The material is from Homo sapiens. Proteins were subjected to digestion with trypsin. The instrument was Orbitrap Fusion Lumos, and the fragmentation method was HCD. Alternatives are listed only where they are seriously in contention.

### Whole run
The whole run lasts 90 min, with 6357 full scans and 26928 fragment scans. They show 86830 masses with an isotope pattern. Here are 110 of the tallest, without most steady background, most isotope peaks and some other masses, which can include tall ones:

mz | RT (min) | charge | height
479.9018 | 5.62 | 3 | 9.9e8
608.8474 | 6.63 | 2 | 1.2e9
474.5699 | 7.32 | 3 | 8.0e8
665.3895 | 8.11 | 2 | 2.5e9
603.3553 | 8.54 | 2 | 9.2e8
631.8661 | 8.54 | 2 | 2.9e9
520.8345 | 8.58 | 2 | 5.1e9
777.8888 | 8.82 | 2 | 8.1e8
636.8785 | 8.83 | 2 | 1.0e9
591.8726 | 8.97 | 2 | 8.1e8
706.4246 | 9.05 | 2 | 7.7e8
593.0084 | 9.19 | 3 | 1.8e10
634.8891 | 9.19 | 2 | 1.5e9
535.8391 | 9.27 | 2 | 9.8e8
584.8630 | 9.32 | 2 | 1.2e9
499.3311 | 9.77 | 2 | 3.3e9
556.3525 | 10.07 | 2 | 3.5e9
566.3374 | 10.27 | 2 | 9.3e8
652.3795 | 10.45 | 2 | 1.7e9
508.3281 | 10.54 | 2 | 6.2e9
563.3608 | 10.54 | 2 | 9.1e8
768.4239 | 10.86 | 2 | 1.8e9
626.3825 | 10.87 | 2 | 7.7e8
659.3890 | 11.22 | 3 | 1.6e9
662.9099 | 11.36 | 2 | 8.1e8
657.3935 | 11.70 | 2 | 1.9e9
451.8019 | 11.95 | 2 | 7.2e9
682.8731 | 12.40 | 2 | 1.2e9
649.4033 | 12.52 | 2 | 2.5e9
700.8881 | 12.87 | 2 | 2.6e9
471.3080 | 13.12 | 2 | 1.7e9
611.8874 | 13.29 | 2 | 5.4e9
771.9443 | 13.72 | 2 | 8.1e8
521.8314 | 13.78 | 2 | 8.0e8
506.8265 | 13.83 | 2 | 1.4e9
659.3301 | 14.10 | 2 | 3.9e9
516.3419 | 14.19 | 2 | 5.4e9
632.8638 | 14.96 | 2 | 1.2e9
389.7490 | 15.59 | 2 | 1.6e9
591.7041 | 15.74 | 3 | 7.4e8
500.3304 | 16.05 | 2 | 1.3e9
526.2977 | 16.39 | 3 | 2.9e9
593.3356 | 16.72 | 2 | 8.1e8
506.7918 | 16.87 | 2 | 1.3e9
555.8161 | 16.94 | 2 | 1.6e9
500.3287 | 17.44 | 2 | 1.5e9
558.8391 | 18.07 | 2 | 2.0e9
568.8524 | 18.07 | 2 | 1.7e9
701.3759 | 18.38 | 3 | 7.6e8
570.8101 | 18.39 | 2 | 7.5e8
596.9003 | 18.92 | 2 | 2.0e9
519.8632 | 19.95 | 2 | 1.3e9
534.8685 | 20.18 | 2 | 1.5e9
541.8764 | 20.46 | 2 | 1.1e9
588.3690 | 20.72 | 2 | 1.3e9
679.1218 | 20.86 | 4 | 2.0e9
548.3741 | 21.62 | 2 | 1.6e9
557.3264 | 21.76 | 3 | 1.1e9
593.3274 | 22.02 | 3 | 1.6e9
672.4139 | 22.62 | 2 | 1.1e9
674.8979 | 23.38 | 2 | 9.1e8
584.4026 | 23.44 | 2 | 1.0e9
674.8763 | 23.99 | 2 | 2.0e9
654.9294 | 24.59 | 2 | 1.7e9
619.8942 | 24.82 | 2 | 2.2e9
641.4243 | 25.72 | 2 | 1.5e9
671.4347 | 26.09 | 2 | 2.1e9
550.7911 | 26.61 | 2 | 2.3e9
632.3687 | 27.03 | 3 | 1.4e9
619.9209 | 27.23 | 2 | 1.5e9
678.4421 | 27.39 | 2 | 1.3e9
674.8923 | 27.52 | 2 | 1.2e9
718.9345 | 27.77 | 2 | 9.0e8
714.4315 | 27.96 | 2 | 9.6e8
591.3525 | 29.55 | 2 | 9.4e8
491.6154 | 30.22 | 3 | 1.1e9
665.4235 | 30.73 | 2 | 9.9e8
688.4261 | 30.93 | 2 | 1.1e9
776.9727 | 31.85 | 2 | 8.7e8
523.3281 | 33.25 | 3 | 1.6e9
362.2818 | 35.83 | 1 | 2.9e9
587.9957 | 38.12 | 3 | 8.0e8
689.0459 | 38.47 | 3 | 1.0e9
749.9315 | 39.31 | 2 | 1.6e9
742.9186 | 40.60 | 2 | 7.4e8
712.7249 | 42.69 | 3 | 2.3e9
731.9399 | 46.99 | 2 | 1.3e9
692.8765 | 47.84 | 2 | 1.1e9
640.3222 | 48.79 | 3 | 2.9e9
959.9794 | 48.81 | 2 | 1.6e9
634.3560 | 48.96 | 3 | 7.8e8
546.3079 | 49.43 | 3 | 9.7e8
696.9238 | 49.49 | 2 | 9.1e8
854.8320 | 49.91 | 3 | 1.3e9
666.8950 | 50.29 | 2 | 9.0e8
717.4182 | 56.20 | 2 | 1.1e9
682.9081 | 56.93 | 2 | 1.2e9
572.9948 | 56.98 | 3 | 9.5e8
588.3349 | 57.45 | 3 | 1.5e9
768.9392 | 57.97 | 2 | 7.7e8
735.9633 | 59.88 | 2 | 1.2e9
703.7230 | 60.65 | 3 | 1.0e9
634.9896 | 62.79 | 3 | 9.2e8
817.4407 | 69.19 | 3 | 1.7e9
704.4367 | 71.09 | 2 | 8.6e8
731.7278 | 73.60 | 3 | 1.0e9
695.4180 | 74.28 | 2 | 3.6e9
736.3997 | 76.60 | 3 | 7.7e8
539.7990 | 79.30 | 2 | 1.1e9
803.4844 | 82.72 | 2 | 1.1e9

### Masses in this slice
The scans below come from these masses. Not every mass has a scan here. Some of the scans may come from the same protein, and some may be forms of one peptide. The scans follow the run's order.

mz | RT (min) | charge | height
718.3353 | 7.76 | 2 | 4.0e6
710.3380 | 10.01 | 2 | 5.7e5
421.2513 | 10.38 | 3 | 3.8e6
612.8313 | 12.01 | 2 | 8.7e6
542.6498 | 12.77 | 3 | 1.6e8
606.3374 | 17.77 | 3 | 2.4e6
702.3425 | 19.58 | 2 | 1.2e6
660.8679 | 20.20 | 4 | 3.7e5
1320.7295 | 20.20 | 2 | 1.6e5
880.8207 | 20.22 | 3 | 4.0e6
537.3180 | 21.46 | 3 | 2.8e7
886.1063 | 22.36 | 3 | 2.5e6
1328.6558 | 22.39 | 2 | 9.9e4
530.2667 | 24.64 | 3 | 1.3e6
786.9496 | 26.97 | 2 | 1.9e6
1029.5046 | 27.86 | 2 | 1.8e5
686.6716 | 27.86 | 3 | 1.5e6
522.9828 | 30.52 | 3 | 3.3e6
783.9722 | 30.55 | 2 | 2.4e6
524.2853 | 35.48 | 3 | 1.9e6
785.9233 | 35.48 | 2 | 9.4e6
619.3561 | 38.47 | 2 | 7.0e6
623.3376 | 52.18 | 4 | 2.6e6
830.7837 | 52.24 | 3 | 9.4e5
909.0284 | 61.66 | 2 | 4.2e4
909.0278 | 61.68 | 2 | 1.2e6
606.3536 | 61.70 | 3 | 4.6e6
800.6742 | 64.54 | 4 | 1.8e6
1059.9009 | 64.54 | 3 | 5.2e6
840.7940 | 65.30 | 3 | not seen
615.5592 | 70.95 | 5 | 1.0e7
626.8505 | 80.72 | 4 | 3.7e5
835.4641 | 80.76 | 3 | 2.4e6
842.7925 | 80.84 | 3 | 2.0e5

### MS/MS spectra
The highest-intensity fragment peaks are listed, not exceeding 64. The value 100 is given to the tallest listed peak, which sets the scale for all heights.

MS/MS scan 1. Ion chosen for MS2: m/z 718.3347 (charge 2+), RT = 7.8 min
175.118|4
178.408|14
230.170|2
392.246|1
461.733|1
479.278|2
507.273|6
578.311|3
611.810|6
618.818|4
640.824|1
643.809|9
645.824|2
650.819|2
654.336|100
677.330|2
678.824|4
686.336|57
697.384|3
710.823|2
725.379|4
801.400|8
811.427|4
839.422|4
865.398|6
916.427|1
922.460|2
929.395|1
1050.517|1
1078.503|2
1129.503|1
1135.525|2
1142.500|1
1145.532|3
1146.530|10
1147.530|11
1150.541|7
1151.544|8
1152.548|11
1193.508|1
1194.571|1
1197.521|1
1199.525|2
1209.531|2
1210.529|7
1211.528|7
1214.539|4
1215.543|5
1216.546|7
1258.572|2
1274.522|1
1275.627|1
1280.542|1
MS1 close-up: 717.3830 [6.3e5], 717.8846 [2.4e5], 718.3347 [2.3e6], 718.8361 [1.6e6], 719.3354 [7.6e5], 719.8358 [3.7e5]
Peak assignments:
- 686.336: p-CH4SO²⁺
- 507.273: b2
- 865.398: y7-CH4SO
- 725.379: b4
- 175.118: y1
- 839.422: b5
- 811.427: a5
- 578.311: b3
- 697.384: a4
- 922.460: b6-CH4SO
- 479.278: a2
- 1050.517: b7-CH4SO
- 392.246: b1
- 929.395: y7
Ranked matches:
- [TMTpro]-SDAFNM[Oxidation]QM[Oxidation]R - fairly confident

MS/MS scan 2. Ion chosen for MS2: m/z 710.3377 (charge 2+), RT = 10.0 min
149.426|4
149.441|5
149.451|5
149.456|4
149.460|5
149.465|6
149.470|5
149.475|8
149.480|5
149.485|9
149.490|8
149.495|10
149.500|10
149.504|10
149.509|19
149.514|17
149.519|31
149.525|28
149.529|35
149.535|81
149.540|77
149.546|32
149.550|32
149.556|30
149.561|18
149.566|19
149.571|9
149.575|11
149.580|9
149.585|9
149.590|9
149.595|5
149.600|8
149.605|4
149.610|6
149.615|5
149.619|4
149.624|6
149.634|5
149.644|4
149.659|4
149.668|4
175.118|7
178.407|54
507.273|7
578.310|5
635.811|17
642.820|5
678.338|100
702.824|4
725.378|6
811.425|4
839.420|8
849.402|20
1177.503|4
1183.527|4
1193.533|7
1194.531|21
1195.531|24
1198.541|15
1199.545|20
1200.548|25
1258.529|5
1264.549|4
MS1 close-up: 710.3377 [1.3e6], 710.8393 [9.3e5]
Peak assignments:
- 678.338: p-CH4SO²⁺
- 849.402: y7-CH4SO
- 839.420: b5
- 507.273: b2
- 175.118: y1
- 725.378: b4
- 578.310: b3
- 811.425: a5
Ranked matches:
- [TMTpro]-SDAFNMQM[Oxidation]R - tentative
- [TMTpro]-SDAFNM[Oxidation]QMR - tentative

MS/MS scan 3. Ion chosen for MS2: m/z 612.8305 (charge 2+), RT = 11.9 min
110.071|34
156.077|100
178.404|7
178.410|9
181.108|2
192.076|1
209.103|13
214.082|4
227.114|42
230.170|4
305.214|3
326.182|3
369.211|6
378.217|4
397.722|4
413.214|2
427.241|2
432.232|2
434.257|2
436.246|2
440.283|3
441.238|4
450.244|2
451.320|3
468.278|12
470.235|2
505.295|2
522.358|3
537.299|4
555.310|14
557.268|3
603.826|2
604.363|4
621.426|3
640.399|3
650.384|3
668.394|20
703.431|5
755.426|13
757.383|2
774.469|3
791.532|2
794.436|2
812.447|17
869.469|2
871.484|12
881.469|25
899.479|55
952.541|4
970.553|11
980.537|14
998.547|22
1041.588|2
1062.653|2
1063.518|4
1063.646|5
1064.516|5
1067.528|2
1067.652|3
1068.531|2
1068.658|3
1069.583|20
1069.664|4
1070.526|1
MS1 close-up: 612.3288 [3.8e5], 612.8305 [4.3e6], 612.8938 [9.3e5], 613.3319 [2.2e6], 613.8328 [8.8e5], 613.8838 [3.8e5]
Peak assignments:
- 156.077: y1
- 899.479: b6
- 227.114: y2
- 110.071: imm(H)
- 881.469: b6-H2O
- 998.547: b7
- 668.394: b3
- 1069.583: b8
- 812.447: b5
- 980.537: b7-H2O
- 555.310: b2
- 209.103: y2-H2O
- 755.426: b4
- 468.278: b1
- 871.484: a6
- 970.553: a7
- 537.299: b2-H2O
- 326.182: y3
- 640.399: a3
- 440.283: a1
- 650.384: b3-H2O
- 557.268: y6
- 305.214: cleaved tag
- 794.436: b5-H2O
- 470.235: y5
- 413.214: y4
- 757.383: y8
- 603.826: p-H2O²⁺
- 1041.588: a8
Ranked matches:
- [TMTpro]-YSLSGSVAH - confident

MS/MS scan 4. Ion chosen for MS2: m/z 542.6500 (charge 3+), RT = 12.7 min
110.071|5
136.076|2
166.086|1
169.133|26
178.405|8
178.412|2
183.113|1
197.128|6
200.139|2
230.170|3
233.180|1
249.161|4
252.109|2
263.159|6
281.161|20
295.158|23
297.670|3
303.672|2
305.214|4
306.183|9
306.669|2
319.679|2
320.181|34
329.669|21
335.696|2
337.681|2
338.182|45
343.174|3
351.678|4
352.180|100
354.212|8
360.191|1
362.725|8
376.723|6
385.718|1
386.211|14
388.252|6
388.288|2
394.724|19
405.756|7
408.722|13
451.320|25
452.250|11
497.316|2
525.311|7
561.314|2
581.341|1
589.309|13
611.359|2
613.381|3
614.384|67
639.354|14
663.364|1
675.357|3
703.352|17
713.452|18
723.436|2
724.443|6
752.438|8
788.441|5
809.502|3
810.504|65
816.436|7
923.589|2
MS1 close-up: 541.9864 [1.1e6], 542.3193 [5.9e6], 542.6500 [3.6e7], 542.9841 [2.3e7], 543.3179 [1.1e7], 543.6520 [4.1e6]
Peak assignments:
- 352.180: b3²⁺
- 614.384: y2
- 810.504: y4
- 169.133: int. PV-CO
- 451.320: y1
- 295.158: b2²⁺
- 713.452: y3
- 703.352: b3
- 639.354: b3-CH4SO
- 408.722: b4²⁺
- 589.309: b2
- 452.250: b1
- 752.438: b4-CH4SO
- 525.311: b2-CH4SO
- 405.756: y4²⁺
- 816.436: b4
- 197.128: int. PV
- 788.441: a4
- 110.071: imm(H)
- 305.214: cleaved tag
- 675.357: a3
- 343.174: b3-H2O²⁺
- 252.109: int. HN
- 561.314: a2
- 136.076: imm(Y)
- 923.589: y5
- 360.191: int. PVY
Ranked matches:
- [TMTpro]-M[Oxidation]HNIPVYK[TMTpro] - confident

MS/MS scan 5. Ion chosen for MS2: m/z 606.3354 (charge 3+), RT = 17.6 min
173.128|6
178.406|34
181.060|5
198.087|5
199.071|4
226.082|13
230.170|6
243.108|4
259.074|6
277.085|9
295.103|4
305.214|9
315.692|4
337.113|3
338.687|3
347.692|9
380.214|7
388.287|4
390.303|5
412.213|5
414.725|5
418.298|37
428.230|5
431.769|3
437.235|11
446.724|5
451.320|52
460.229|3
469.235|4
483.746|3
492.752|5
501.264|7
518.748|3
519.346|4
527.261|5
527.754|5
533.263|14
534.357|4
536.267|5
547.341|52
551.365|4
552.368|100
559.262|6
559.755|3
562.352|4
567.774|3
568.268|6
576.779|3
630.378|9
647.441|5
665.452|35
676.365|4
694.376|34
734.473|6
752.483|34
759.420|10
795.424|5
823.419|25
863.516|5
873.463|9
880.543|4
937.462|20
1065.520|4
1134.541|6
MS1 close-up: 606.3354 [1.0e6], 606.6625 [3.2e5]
Peak assignments:
- 552.368: y2
- 547.341: b2
- 451.320: y1
- 418.298: b1
- 665.452: y3
- 752.483: y4
- 694.376: b3
- 823.419: b4
- 937.462: b5
- 759.420: b4-CH4SO
- 630.378: b3-CH4SO
- 305.214: cleaved tag
- 277.085: int. EM[Oxidation]
- 873.463: b5-CH4SO
- 734.473: y4-H2O
- 259.074: int. EM[Oxidation]-H2O
- 1134.541: b7-H2O
- 390.303: a1
- 795.424: a4
- 647.441: y3-H2O
- 863.516: y5-NH3
- 519.346: a2
- 243.108: int. NQ
- 880.543: y5
- 676.365: b3-H2O
- 1065.520: b6
- 534.357: y2-H2O
- 431.769: y5-H2O²⁺
Ranked matches:
- [TMTpro]-LEM[Oxidation]ENQSLTK[TMTpro] - confident

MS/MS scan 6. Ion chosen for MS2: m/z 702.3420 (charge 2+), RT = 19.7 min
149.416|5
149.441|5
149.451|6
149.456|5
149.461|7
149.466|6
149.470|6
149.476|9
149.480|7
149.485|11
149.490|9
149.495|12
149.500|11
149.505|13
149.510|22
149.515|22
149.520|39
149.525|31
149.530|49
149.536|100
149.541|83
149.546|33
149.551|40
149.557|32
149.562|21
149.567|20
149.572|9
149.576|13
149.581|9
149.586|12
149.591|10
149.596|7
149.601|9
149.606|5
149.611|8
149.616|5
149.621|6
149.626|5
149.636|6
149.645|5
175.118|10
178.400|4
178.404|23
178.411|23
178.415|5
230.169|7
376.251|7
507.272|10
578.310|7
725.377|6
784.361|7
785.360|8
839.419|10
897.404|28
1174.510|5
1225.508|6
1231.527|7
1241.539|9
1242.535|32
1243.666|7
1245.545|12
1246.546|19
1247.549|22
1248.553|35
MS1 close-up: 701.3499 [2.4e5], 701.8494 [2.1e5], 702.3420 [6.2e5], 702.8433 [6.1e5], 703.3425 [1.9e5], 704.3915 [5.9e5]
Against scan 1, this peptide measures about 31.99 Da lighter. Shared peaks include scan 1's b2, b3, b4, b5 and y1. Shifted by that mass: that scan's y7 to 897.404.
Peak assignments:
- 897.404: y7
- 175.118: y1
- 507.272: b2
- 839.419: b5
- 578.310: b3
- 725.377: b4
Ranked matches:
- [TMTpro]-SDAFNMQMR - fairly confident

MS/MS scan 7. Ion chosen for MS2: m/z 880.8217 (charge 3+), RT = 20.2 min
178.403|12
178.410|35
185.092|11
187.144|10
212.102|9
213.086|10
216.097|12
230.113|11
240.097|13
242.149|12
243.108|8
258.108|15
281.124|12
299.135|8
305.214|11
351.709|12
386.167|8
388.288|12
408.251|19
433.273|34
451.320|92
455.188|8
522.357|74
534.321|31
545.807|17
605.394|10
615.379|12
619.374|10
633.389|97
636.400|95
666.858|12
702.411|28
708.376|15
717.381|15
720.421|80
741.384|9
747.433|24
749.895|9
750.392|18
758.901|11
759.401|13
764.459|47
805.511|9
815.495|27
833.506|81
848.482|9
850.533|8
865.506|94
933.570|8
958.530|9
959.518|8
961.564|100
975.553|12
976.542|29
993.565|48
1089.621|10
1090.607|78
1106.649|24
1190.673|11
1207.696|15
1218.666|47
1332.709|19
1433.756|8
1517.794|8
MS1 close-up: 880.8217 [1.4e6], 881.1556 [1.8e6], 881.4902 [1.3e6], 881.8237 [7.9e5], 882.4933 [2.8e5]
Peak assignments:
- 961.564: b6
- 633.389: b3
- 636.400: y3
- 865.506: y5
- 451.320: y1
- 833.506: b5
- 720.421: b4
- 1090.607: b7
- 522.357: y2
- 993.565: y6
- 1218.666: b8
- 764.459: y4
- 433.273: b1
- 534.321: b2
- 976.542: y6-NH3
- 702.411: b4-H2O
- 815.495: b5-H2O
- 747.433: y4-NH3
- 1106.649: y7
- 1332.709: b9
- 1207.696: y8
- 258.108: int. QE
- 240.097: int. QE-H2O
- 975.553: y6-H2O
- 216.097: int. NT
- 242.149: int. LQ
- 615.379: b3-H2O
- 230.113: int. QT
- 1190.673: y8-NH3
- 305.214: cleaved tag
- 605.394: a3
- 619.374: y3-NH3
- 1089.621: y7-NH3
- 212.102: int. QT-H2O
- 848.482: y5-NH3
- 805.511: a5
- 243.108: int. QN
- 1433.756: b10
- 386.167: int. QEQ
- 933.570: a6
Ranked matches:
- [TMTpro]-QTVSLQEQNTTLQTQNAK[TMTpro] - confident

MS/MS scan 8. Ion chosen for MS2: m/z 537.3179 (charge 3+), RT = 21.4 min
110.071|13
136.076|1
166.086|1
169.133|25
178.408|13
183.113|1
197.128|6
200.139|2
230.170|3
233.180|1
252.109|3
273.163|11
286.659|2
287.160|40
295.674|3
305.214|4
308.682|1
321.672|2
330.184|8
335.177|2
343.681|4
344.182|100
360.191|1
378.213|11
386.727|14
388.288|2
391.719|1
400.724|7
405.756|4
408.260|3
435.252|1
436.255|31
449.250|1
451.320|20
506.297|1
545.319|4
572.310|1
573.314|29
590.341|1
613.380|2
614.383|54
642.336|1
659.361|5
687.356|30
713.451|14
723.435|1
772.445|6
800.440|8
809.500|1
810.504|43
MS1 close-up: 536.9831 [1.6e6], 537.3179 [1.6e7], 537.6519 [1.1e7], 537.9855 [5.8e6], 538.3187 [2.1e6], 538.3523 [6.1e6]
Compared with scan 4, this peptide measures about 16.00 Da lighter. The peaks in common include scan 4's y1, y2, y3, y4 and y4²⁺. Moved by the same mass, divided by the ion's charge: scan 4's b1 to 436.255, b2 to 573.314, b2²⁺ to 287.160, b3 to 687.356, b3²⁺ to 344.182.
Peak assignments:
- 344.182: b3²⁺
- 614.383: y2
- 810.504: y4
- 287.160: b2²⁺
- 436.255: b1
- 687.356: b3
- 573.314: b2
- 169.133: int. PV-CO
- 451.320: y1
- 713.451: y3
- 110.071: imm(H)
- 800.440: b4
- 400.724: b4²⁺
- 772.445: a4
- 197.128: int. PV
- 659.361: a3
- 305.214: cleaved tag
- 405.756: y4²⁺
- 545.319: a2
- 408.260: a1
- 252.109: int. HN
- 335.177: b3-H2O²⁺
- 391.719: b4-H2O²⁺
- 449.250: b5²⁺
- 136.076: imm(Y)
- 360.191: int. PVY
Ranked matches:
- [TMTpro]-MHNIPVYK[TMTpro] - confident

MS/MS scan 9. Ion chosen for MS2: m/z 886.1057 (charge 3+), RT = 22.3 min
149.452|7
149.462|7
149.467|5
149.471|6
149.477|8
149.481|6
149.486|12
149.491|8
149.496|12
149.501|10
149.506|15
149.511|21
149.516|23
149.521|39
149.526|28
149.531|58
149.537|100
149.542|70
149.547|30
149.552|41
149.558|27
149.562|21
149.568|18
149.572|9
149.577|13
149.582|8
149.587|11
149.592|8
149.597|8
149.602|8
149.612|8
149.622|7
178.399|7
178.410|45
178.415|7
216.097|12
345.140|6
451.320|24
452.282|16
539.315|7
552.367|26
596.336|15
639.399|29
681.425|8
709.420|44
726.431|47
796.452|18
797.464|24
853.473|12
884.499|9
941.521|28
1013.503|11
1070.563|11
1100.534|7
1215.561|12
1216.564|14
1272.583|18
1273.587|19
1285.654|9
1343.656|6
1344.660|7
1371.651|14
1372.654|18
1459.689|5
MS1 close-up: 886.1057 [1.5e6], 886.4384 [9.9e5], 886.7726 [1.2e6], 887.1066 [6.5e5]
Peak assignments:
- 726.431: y4
- 709.420: b4
- 639.399: y3
- 941.521: y7
- 552.367: y2
- 797.464: y5
- 451.320: y1
- 1273.587: b10 isotope
- 796.452: b5
- 1372.654: b11 isotope
- 1272.583: b10
- 452.282: b1
- 596.336: b3
- 1371.651: b11
- 1216.564: b9 isotope
- 853.473: b6
- 1215.561: b9
- 216.097: int. GSA
- 1013.503: b7
- 1070.563: y8
- 884.499: y6
- 1285.654: y10
- 681.425: a4
- 1344.660: a11 isotope
- 1100.534: b8
- 539.315: b2
- 1343.656: a11
- 345.140: int. SQE
Ranked matches:
- [TMTpro]-FSGISGC[Carbamidomethyl]SDGVSQEGSASSTK[TMTpro] - confident

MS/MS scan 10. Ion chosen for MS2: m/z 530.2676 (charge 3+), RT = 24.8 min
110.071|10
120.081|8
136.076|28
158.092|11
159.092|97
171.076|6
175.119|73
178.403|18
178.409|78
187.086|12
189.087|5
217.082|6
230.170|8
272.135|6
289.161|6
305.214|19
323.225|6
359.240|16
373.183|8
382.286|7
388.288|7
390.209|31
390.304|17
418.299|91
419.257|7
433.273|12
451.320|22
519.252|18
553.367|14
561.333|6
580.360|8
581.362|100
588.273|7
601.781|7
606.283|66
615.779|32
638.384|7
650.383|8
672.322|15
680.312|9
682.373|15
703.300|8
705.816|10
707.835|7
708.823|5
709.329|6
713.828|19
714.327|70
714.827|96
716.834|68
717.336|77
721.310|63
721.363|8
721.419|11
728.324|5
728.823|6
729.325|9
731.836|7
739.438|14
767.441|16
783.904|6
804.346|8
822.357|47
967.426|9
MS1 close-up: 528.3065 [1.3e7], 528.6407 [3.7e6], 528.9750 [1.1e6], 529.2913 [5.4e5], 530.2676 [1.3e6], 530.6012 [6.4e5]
Peak assignments:
- 581.362: b2
- 159.092: imm(W)
- 418.299: b1
- 175.119: y1
- 606.283: y5
- 721.310: y6
- 822.357: y7
- 390.209: y3
- 136.076: imm(Y)
- 305.214: cleaved tag
- 519.252: y4
- 390.304: a1
- 767.441: b3
- 553.367: a2
- 739.438: a3
- 158.092: y1-NH3
- 804.346: y7-H2O
- 703.300: y6-H2O
- 373.183: y3-NH3
- 588.273: y5-H2O
- 217.082: int. TD
- 289.161: y2
- 272.135: y2-NH3
- 189.087: int. TD-CO
Ranked matches:
- [TMTpro]-LYWTDSETNR - confident

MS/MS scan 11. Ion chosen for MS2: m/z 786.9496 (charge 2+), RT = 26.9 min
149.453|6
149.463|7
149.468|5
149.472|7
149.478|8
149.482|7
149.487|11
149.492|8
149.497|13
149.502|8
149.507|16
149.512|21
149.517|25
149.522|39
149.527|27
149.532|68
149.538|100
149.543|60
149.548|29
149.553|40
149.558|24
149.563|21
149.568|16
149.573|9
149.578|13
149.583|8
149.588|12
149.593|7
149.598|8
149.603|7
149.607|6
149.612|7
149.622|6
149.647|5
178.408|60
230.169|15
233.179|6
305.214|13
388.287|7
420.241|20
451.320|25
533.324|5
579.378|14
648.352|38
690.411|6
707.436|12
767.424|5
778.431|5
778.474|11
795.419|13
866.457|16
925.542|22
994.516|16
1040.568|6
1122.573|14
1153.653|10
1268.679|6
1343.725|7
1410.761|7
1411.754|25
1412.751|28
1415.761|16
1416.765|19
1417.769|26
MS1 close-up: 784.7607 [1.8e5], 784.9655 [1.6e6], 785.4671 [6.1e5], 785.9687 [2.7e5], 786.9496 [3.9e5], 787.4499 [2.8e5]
Peak assignments:
- 648.352: b3
- 451.320: y1
- 925.542: y5
- 420.241: b1
- 866.457: b5
- 994.516: b6
- 1122.573: b7
- 579.378: y2
- 795.419: b4
- 305.214: cleaved tag
- 707.436: y3
- 778.474: y4
- 1153.653: y7
- 690.411: y3-NH3
- 1040.568: y6
- 767.424: a4
- 533.324: b2
- 778.431: p-NH3²⁺
Ranked matches:
- [TMTpro]-DLDFAQQK[TMTpro] - confident

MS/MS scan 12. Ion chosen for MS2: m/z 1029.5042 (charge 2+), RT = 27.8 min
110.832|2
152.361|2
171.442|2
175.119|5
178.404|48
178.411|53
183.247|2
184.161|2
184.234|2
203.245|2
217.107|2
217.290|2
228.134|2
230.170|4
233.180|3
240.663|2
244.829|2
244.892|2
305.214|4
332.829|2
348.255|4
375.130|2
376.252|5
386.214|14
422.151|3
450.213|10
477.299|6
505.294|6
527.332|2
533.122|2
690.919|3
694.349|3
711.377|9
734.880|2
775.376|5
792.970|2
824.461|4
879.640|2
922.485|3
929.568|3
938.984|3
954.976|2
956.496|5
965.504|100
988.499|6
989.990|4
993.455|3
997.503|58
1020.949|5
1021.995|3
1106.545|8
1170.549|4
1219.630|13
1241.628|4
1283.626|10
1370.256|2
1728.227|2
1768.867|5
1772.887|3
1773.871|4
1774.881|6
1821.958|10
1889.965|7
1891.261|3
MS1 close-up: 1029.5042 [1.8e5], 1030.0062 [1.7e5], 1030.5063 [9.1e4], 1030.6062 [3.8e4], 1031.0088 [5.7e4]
Peak assignments:
- 997.503: p-CH4SO²⁺
- 386.214: y3-CH4SO
- 1219.630: b9-CH4SO
- 450.213: y3
- 1283.626: b9
- 711.377: y6-CH4SO
- 1106.545: b8-CH4SO
- 505.294: b2
- 477.299: a2
- 376.252: b1
- 775.376: y6
- 175.119: y1
- 305.214: cleaved tag
- 1170.549: b8
- 824.461: y7-CH4SO
- 348.255: a1
- 1241.628: y11-CH4SO
Ranked matches:
- [TMTpro]-AEM[Oxidation]TC[Carbamidomethyl]SGILPIDQM[Oxidation]R - fairly confident

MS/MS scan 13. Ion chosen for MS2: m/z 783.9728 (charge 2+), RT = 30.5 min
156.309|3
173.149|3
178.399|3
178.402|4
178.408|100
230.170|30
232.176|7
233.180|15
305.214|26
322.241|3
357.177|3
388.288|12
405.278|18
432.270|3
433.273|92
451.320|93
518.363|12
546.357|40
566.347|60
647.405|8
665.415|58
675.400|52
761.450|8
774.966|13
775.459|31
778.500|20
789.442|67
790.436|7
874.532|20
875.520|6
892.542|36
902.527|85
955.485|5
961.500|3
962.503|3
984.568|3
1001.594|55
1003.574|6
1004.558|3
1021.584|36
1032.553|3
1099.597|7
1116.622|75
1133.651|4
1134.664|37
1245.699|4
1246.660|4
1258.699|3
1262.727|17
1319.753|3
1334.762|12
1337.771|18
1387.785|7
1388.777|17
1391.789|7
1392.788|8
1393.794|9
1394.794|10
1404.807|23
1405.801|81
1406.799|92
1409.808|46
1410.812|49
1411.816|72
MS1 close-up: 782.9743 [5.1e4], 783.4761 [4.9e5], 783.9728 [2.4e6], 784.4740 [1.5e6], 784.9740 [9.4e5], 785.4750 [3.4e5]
Peak assignments:
- 451.320: y1
- 433.273: b1
- 902.527: b5
- 1116.622: b7
- 789.442: b4
- 566.347: y2
- 665.415: y3
- 1001.594: b6
- 675.400: b3
- 546.357: b2
- 1134.664: y7
- 1021.584: y6
- 892.542: y5
- 775.459: p-NH3²⁺
- 305.214: cleaved tag
- 874.532: y5-H2O
- 778.500: y4
- 405.278: a1
- 774.966: p-H2O²⁺
- 518.363: a2
- 647.405: a3
- 761.450: a4
- 1099.597: b7-NH3
- 875.520: y5-NH3
- 1003.574: y6-H2O
- 984.568: b6-NH3
- 357.177: int. IEN
- 1004.558: y6-NH3
Ranked matches:
- [TMTpro]-QIENIVDK[TMTpro] - confident

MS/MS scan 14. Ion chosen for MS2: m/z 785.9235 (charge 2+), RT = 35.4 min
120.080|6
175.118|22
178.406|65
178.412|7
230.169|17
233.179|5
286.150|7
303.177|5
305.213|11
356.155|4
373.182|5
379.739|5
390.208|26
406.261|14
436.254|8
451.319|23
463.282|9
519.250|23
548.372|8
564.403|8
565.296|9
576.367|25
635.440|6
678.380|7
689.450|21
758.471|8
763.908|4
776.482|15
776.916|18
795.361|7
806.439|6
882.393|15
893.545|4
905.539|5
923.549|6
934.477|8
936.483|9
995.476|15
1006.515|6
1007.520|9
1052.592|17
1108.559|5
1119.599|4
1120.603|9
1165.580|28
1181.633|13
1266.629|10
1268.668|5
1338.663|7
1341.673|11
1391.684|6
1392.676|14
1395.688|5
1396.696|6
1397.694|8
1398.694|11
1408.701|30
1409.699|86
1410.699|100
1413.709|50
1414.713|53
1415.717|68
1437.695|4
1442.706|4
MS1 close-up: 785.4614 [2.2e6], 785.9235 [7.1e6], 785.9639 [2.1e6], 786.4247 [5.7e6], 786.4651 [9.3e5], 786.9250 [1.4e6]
Peak assignments:
- 1165.580: y10
- 390.208: y3
- 576.367: b3
- 519.250: y4
- 175.118: y1
- 689.450: b4
- 776.916: p-H2O²⁺
- 1052.592: b7
- 995.476: y8
- 882.393: y7
- 776.482: b5
- 406.261: b1
- 1181.633: b8
- 305.213: cleaved tag
- 463.282: b2
- 758.471: b5-H2O
- 548.372: a3
- 795.361: y6
- 286.150: y2-NH3
- 923.549: b6
- 120.080: imm(F)
- 373.182: y3-NH3
- 905.539: b6-H2O
- 303.177: y2
- 1268.668: b9
- 1108.559: y9
Ranked matches:
- [TMTpro]-TGLLSFEESQR - confident
Probable second peptide in the scan: [TMTpro]-MEIQEAIK[TMTpro]/2 at m/z 785.46, with y1 451.319, y2 564.403, b2 565.296, y3 635.440, b3 678.380, b4 806.439, b6 1006.515, b7 1119.599

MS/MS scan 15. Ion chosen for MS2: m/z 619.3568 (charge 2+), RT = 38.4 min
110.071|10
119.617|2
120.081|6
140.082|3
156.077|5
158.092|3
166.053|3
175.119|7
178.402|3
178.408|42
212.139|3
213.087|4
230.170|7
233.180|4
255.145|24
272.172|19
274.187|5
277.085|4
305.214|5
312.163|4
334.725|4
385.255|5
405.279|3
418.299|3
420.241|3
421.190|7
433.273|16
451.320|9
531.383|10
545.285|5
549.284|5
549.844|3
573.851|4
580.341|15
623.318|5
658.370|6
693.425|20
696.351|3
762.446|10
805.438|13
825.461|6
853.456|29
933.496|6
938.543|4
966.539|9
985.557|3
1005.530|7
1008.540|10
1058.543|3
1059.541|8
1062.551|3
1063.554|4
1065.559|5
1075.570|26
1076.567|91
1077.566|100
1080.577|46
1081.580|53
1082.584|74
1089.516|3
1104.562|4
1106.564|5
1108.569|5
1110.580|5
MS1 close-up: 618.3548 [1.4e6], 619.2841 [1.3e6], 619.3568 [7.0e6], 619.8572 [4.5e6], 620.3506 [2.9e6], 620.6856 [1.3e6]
Peak assignments:
- 853.456: b4
- 255.145: y2-NH3
- 693.425: b3
- 272.172: y2
- 433.273: b1
- 580.341: b2
- 805.438: y6
- 966.539: b5
- 175.119: y1
- 421.190: int. FLC[Carbamidomethyl]
- 658.370: y5
- 825.461: a4
- 120.081: imm(F)
- 545.285: y4
- 385.255: y3
- 305.214: cleaved tag
- 938.543: a5
- 158.092: y1-NH3
- 405.279: a1
Ranked matches:
- [TMTpro]-QFLC[Carbamidomethyl]IPR - confident

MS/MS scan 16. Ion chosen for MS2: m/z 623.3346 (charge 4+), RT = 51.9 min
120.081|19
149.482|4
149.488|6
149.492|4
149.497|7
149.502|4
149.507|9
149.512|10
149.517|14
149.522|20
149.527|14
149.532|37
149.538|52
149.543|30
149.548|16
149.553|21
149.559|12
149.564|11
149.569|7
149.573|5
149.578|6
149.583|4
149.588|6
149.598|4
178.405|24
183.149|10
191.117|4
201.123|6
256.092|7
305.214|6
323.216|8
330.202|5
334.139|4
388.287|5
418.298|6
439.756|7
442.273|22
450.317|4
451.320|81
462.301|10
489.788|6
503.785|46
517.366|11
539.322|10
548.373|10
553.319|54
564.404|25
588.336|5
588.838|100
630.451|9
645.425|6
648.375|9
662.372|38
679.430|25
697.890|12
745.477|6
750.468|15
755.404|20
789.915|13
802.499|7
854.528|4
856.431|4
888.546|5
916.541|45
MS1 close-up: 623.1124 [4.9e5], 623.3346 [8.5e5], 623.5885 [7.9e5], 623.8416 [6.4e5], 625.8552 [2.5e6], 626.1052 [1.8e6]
Peak assignments:
- 588.838: b8²⁺
- 451.320: y1
- 553.319: b7²⁺
- 503.785: b6²⁺
- 662.372: b9²⁺
- 679.430: y3
- 564.404: y2
- 442.273: b1
- 755.404: b11²⁺
- 120.081: imm(F)
- 750.468: y4
- 697.890: b10²⁺
- 539.322: b2
- 439.756: b5²⁺
- 305.214: cleaved tag
- 334.139: int. FAD
Ranked matches:
- [TMTpro]-HPPELQVAFADC[Carbamidomethyl]AADIK[TMTpro] - fairly confident

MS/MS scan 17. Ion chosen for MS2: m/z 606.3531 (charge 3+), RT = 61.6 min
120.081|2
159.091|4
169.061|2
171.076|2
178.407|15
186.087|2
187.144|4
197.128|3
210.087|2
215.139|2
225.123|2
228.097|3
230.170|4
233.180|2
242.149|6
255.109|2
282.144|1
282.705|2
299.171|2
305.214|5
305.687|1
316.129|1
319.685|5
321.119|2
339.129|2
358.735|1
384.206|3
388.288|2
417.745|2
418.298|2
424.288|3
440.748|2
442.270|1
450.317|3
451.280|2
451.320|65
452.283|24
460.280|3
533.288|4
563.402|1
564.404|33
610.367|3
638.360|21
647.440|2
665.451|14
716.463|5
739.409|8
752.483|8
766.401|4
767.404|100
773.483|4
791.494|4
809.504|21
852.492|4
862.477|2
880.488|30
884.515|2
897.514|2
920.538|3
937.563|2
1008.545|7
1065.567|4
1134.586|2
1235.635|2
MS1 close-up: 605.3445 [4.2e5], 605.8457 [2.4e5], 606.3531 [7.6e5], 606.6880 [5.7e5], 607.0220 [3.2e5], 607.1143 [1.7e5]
Peak assignments:
- 767.404: b3
- 451.320: y1
- 564.404: y2
- 880.488: b4
- 452.283: b1
- 809.504: y5
- 638.360: b2
- 665.451: y3
- 739.409: a3
- 752.483: y4
- 1008.545: b5
- 242.149: int. LQ
- 305.214: cleaved tag
- 187.144: int. TL-CO
- 852.492: a4
- 791.494: y5-H2O
- 1065.567: b6
- 159.091: imm(W)
- 610.367: a2
- 197.128: int. TL-H2O
- 460.280: y6-H2O²⁺
- 424.288: a1
- 920.538: y6-NH3
- 120.081: imm(F)
- 937.563: y6
- 862.477: b4-H2O
- 186.087: int. QG
- 282.705: y2²⁺
- 299.171: int. LQG
- 1235.635: b8-H2O
- 647.440: y3-H2O
- 1134.586: b7-H2O
- 215.139: int. TL
- 316.129: int. WE
Ranked matches:
- [TMTpro]-FWELQGSTLK[TMTpro] - confident

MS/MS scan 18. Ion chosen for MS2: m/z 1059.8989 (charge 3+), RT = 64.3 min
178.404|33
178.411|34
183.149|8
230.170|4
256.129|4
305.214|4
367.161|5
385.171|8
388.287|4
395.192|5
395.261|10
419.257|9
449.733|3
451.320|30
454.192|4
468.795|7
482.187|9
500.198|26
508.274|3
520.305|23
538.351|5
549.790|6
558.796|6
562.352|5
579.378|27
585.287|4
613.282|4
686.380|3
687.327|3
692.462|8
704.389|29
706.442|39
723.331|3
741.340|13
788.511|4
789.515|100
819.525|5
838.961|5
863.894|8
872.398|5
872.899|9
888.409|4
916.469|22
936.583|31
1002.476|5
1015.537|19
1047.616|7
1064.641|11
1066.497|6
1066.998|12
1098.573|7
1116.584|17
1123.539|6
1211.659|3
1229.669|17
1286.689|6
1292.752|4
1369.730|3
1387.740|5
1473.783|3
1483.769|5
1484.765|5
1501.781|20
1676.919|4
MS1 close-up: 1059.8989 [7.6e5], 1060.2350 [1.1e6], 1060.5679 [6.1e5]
Peak assignments:
- 789.515: y4
- 936.583: y5
- 451.320: y1
- 704.389: b4
- 579.378: y2
- 500.198: int. PGTED
- 520.305: b2
- 916.469: b6
- 1501.781: b12
- 1015.537: b7
- 1116.584: b8
- 1229.669: b9
- 1064.641: y6
- 395.261: y4²⁺
- 419.257: b1
- 692.462: y3
- 385.171: int. PGTE
- 1047.616: y6-NH3
- 468.795: y5²⁺
- 1098.573: b8-H2O
- 1286.689: b10
- 838.961: y12²⁺
- 562.352: y2-NH3
- 1387.740: b11
- 1484.765: b12-NH3
- 1483.769: b12-H2O
- 305.214: cleaved tag
- 613.282: int. PGTEDI
- 1676.919: y12
- 1292.752: y8
- 256.129: int. PGT
- 1211.659: b9-H2O
- 1473.783: a12
- 1369.730: b11-H2O
- 686.380: b4-H2O
Ranked matches:
- [TMTpro]-NTPSPDVTLGTNPGTEDIQFPIQK[TMTpro] - confident

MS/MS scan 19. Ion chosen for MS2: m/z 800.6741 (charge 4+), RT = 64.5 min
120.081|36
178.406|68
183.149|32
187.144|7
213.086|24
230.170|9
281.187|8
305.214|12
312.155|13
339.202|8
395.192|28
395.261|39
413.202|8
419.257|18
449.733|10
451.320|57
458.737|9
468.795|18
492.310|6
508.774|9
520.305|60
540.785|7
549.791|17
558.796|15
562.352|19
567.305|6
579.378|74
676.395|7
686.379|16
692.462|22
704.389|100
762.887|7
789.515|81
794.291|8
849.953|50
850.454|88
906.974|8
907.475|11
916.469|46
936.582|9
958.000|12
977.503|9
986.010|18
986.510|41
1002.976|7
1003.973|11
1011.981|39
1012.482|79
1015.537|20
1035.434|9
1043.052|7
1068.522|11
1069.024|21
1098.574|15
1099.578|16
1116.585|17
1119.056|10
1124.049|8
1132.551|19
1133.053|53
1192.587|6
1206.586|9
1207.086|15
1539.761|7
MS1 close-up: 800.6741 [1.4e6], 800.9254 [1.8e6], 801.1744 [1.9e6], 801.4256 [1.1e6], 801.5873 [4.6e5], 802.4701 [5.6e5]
Against scan 18, this peptide measures about 21.99 Da heavier. Shared peaks include that scan's b8, y1, y2, y3, y4, y4²⁺, y5 and y5²⁺. Moved by the same mass, divided by the ion's charge: scan 18's y12²⁺ to 849.953.
Peak assignments:
- 704.389: b4
- 850.454: y12²⁺ isotope
- 789.515: y4
- 579.378: y2
- 520.305: b2
- 451.320: y1
- 849.953: y12²⁺
- 916.469: b6
- 986.510: y15²⁺ isotope
- 395.261: y4²⁺
- 120.081: imm(F)
- 213.086: int. PD
- 692.462: y3
- 1015.537: b7
- 562.352: y2-NH3
- 419.257: b1
- 986.010: y15²⁺
- 468.795: y5²⁺
- 1116.585: b8
- 686.379: b4-H2O
- 1099.578: b8-H2O isotope
- 1098.574: b8-H2O
- 312.155: int. PDV
- 305.214: cleaved tag
- 907.475: y13²⁺ isotope
- 936.582: y5
- 977.503: y15-NH3²⁺
- 906.974: y13²⁺
- 339.202: int. PIQ
- 413.202: int. PDVT
- 676.395: a4
- 492.310: a2
Ranked matches:
- [TMTpro]-NTPSPDVTLGTNPGTEDIQFPIQK[TMTpro] plus a sodium ion in place of a proton (+21.982 Da), site not determined - fairly confident

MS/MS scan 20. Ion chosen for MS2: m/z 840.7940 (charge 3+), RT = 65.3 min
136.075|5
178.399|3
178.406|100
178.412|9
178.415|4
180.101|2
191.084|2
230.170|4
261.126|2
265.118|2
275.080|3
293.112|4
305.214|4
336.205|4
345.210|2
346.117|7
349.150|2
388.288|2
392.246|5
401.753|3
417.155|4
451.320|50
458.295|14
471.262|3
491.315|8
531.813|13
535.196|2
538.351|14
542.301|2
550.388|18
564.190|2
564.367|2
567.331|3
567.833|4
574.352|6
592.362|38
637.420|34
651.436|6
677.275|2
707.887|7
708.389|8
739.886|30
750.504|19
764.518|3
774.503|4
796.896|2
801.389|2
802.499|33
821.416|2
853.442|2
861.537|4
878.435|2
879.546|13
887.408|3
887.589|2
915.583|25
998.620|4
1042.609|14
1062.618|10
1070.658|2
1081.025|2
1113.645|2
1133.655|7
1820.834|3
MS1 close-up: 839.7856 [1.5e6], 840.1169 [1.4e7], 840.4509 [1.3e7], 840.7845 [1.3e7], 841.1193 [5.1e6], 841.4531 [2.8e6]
Peak assignments:
- 451.320: y1
- 592.362: b3
- 637.420: y3
- 802.499: b5
- 915.583: b6
- 750.504: y4
- 550.388: y2
- 1042.609: y6
- 879.546: y5
- 1062.618: b7
- 491.315: b2
- 1133.655: b8
- 346.117: int. AC[Carbamidomethyl]N
- 574.352: b3-H2O
- 392.246: b1
- 136.075: imm(Y)
- 774.503: a5
- 861.537: y5-H2O
- 305.214: cleaved tag
- 417.155: int. AC[Carbamidomethyl]NA
- 998.620: b7-CH4SO
- 293.112: int. YE
- 471.262: int. PLLM[Oxidation]
- 275.080: int. C[Carbamidomethyl]N
- 261.126: int. LM[Oxidation]
- 564.367: a3
- 542.301: int. PLLM[Oxidation]A
- 887.589: a6
- 349.150: int. NAY
- 265.118: int. YE-CO
- 1113.645: y7
Ranked matches:
- [TMTpro]-SVTPLLM[Oxidation]AC[Carbamidomethyl]NAYELSVK[TMTpro] - confident

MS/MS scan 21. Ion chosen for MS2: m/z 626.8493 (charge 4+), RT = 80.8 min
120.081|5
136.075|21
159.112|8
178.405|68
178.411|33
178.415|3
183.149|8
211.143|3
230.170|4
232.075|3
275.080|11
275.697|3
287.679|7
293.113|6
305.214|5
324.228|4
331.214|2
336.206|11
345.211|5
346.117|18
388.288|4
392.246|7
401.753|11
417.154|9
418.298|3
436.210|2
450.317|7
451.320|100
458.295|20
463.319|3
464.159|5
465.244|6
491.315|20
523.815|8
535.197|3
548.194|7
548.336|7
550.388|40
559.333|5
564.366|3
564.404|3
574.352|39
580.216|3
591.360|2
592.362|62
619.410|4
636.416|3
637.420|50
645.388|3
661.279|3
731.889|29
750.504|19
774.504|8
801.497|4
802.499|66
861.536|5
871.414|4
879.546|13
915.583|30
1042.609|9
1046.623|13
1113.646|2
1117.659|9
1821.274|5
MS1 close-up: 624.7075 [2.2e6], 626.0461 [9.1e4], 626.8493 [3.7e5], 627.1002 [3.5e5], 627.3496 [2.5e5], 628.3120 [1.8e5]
Against scan 20, the neutral mass is about 15.99 Da lighter. The peaks in common include scan 20's b6, y1, y2, y3, y4, y5, y6 and y7. Shifted by that mass: that scan's b7 to 1046.623, b8 to 1117.659.
Peak assignments:
- 451.320: y1
- 802.499: b5
- 592.362: b3
- 637.420: y3
- 550.388: y2
- 574.352: b3-H2O
- 915.583: b6
- 136.075: imm(Y)
- 491.315: b2
- 750.504: y4
- 346.117: int. AC[Carbamidomethyl]N
- 879.546: y5
- 1046.623: b7
- 275.080: int. C[Carbamidomethyl]N
- 1042.609: y6
- 1117.659: b8
- 417.154: int. AC[Carbamidomethyl]NA
- 183.149: int. PL-CO
- 774.504: a5
- 392.246: b1
- 293.113: int. YE
- 861.536: y5-H2O
- 305.214: cleaved tag
- 324.228: int. PLL
- 619.410: y3-H2O
- 211.143: int. PL
- 275.697: y2²⁺
- 564.366: a3
- 463.319: a2
- 232.075: int. AC[Carbamidomethyl]
- 1113.646: y7
Ranked matches:
- [TMTpro]-SVTPLLMAC[Carbamidomethyl]NAYELSVK[TMTpro] - confident

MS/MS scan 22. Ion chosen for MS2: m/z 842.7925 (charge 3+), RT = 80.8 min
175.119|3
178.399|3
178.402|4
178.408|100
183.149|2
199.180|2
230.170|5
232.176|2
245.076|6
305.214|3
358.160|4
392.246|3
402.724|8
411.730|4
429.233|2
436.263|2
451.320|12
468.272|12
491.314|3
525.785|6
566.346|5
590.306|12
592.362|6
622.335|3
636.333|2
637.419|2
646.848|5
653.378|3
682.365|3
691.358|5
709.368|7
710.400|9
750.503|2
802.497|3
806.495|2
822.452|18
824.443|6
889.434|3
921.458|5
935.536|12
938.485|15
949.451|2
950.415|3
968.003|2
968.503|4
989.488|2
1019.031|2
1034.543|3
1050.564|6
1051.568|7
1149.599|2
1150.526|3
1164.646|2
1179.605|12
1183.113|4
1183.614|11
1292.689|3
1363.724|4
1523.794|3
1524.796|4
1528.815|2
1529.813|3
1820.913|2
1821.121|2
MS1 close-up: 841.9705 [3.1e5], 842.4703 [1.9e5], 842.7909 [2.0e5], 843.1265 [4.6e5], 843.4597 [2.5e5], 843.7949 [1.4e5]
Peak assignments:
- 451.320: y1
- 592.362: b3
- 968.503: y14²⁺ isotope
- 802.497: b5
- 392.246: b1
- 491.314: b2
- 305.214: cleaved tag
- 1820.913: y13-NH3
- 637.419: y3
- 968.003: y14²⁺
- 750.503: y4
Ranked matches:
- [TMTpro]-SVTPLLMAC[Carbamidomethyl]NAYELSVK[TMTpro] with a sodium ion in place of a proton (+21.982 Da); the site is not settled - tentative

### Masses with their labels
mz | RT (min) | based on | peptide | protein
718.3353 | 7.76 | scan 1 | [TMTpro]-SDAFNM[Oxidation]QM[Oxidation]R | KDM5A
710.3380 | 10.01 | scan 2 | [TMTpro]-SDAFNMQM[Oxidation]R (site uncertain) | KDM5A
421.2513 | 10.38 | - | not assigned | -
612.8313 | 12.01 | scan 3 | [TMTpro]-YSLSGSVAH | SUGP2
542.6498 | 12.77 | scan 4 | [TMTpro]-M[Oxidation]HNIPVYK[TMTpro] | MRPL49
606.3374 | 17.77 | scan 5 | [TMTpro]-LEM[Oxidation]ENQSLTK[TMTpro] | CCDC88A
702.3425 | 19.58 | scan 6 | [TMTpro]-SDAFNMQMR | KDM5A
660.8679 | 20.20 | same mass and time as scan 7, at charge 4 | [TMTpro]-QTVSLQEQNTTLQTQNAK[TMTpro] | CCDC88A
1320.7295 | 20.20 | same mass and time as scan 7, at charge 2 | [TMTpro]-QTVSLQEQNTTLQTQNAK[TMTpro] | CCDC88A
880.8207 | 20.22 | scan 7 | [TMTpro]-QTVSLQEQNTTLQTQNAK[TMTpro] | CCDC88A
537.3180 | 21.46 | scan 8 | [TMTpro]-MHNIPVYK[TMTpro] | MRPL49
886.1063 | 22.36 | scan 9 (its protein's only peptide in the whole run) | [TMTpro]-FSGISGC[Carbamidomethyl]SDGVSQEGSASSTK[TMTpro] | RICTOR (rests on one peptide)
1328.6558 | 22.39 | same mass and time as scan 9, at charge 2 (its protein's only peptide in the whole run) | [TMTpro]-FSGISGC[Carbamidomethyl]SDGVSQEGSASSTK[TMTpro] | RICTOR (rests on one peptide)
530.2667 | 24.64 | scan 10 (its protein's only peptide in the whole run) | [TMTpro]-LYWTDSETNR | LRP6 (or a close relative) (rests on one peptide)
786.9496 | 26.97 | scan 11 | [TMTpro]-DLDFAQQK[TMTpro] | SUGP2
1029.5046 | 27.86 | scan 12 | [TMTpro]-AEM[Oxidation]TC[Carbamidomethyl]SGILPIDQM[Oxidation]R | LSG1
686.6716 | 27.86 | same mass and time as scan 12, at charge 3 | [TMTpro]-AEM[Oxidation]TC[Carbamidomethyl]SGILPIDQM[Oxidation]R | LSG1
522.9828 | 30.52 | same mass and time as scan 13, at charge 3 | [TMTpro]-QIENIVDK[TMTpro] | LSG1
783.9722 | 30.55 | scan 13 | [TMTpro]-QIENIVDK[TMTpro] | LSG1
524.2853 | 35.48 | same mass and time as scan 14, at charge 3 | [TMTpro]-TGLLSFEESQR | LSG1
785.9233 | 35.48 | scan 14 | [TMTpro]-TGLLSFEESQR | LSG1
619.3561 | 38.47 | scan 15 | [TMTpro]-QFLC[Carbamidomethyl]IPR | LSG1
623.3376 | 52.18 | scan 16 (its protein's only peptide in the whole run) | [TMTpro]-HPPELQVAFADC[Carbamidomethyl]AADIK[TMTpro] | PTCD3 (rests on one peptide)
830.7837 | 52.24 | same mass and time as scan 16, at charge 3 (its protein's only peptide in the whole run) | [TMTpro]-HPPELQVAFADC[Carbamidomethyl]AADIK[TMTpro] | PTCD3 (rests on one peptide)
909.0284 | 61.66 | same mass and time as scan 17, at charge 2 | [TMTpro]-FWELQGSTLK[TMTpro] | KDM5A
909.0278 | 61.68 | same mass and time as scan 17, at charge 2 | [TMTpro]-FWELQGSTLK[TMTpro] | KDM5A
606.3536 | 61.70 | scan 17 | [TMTpro]-FWELQGSTLK[TMTpro] | KDM5A
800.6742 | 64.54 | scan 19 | [TMTpro]-NTPSPDVTLGTNPGTEDIQFPIQK[TMTpro] with a sodium ion in place of a proton (+21.982 Da); the site is not settled | SUGP2
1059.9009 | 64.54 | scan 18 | [TMTpro]-NTPSPDVTLGTNPGTEDIQFPIQK[TMTpro] | SUGP2
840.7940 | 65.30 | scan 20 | [TMTpro]-SVTPLLM[Oxidation]AC[Carbamidomethyl]NAYELSVK[TMTpro] | SUGP2
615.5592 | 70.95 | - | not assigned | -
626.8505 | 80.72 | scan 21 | [TMTpro]-SVTPLLMAC[Carbamidomethyl]NAYELSVK[TMTpro] | SUGP2
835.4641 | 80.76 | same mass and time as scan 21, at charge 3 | [TMTpro]-SVTPLLMAC[Carbamidomethyl]NAYELSVK[TMTpro] | SUGP2
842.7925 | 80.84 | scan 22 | [TMTpro]-SVTPLLMAC[Carbamidomethyl]NAYELSVK[TMTpro], carrying a sodium ion in place of a proton (+21.982 Da) at an undetermined site (only a guess) | SUGP2, if the peptide is right

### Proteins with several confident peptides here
- Scans 1, 2, 6 and 17: 2 peptides of Lysine-specific demethylase 5A (KDM5A, P29375). These scans cover residues 97-106 and 272-280 of its 1690 residues.
- Scans 3, 11, 18, 19, 20 and 21: 4 peptides of SURP and G-patch domain-containing protein 2 (SUGP2, Q8IX01). These scans cover residues 63-71, 274-297, 439-455 and 1001-1008 of its 1082 residues. Scan 22 may belong here too.
- Scans 5 and 7: 2 peptides of Girdin (CCDC88A, Q3V6T2). These scans cover residues 465-474 and 1089-1106 of its 1871 residues.
- Scans 12, 13, 14 and 15: 4 peptides of Large subunit GTPase 1 homolog (LSG1, Q9H089). These scans cover residues 89-99, 109-115, 451-465 and 587-594 of its 658 residues.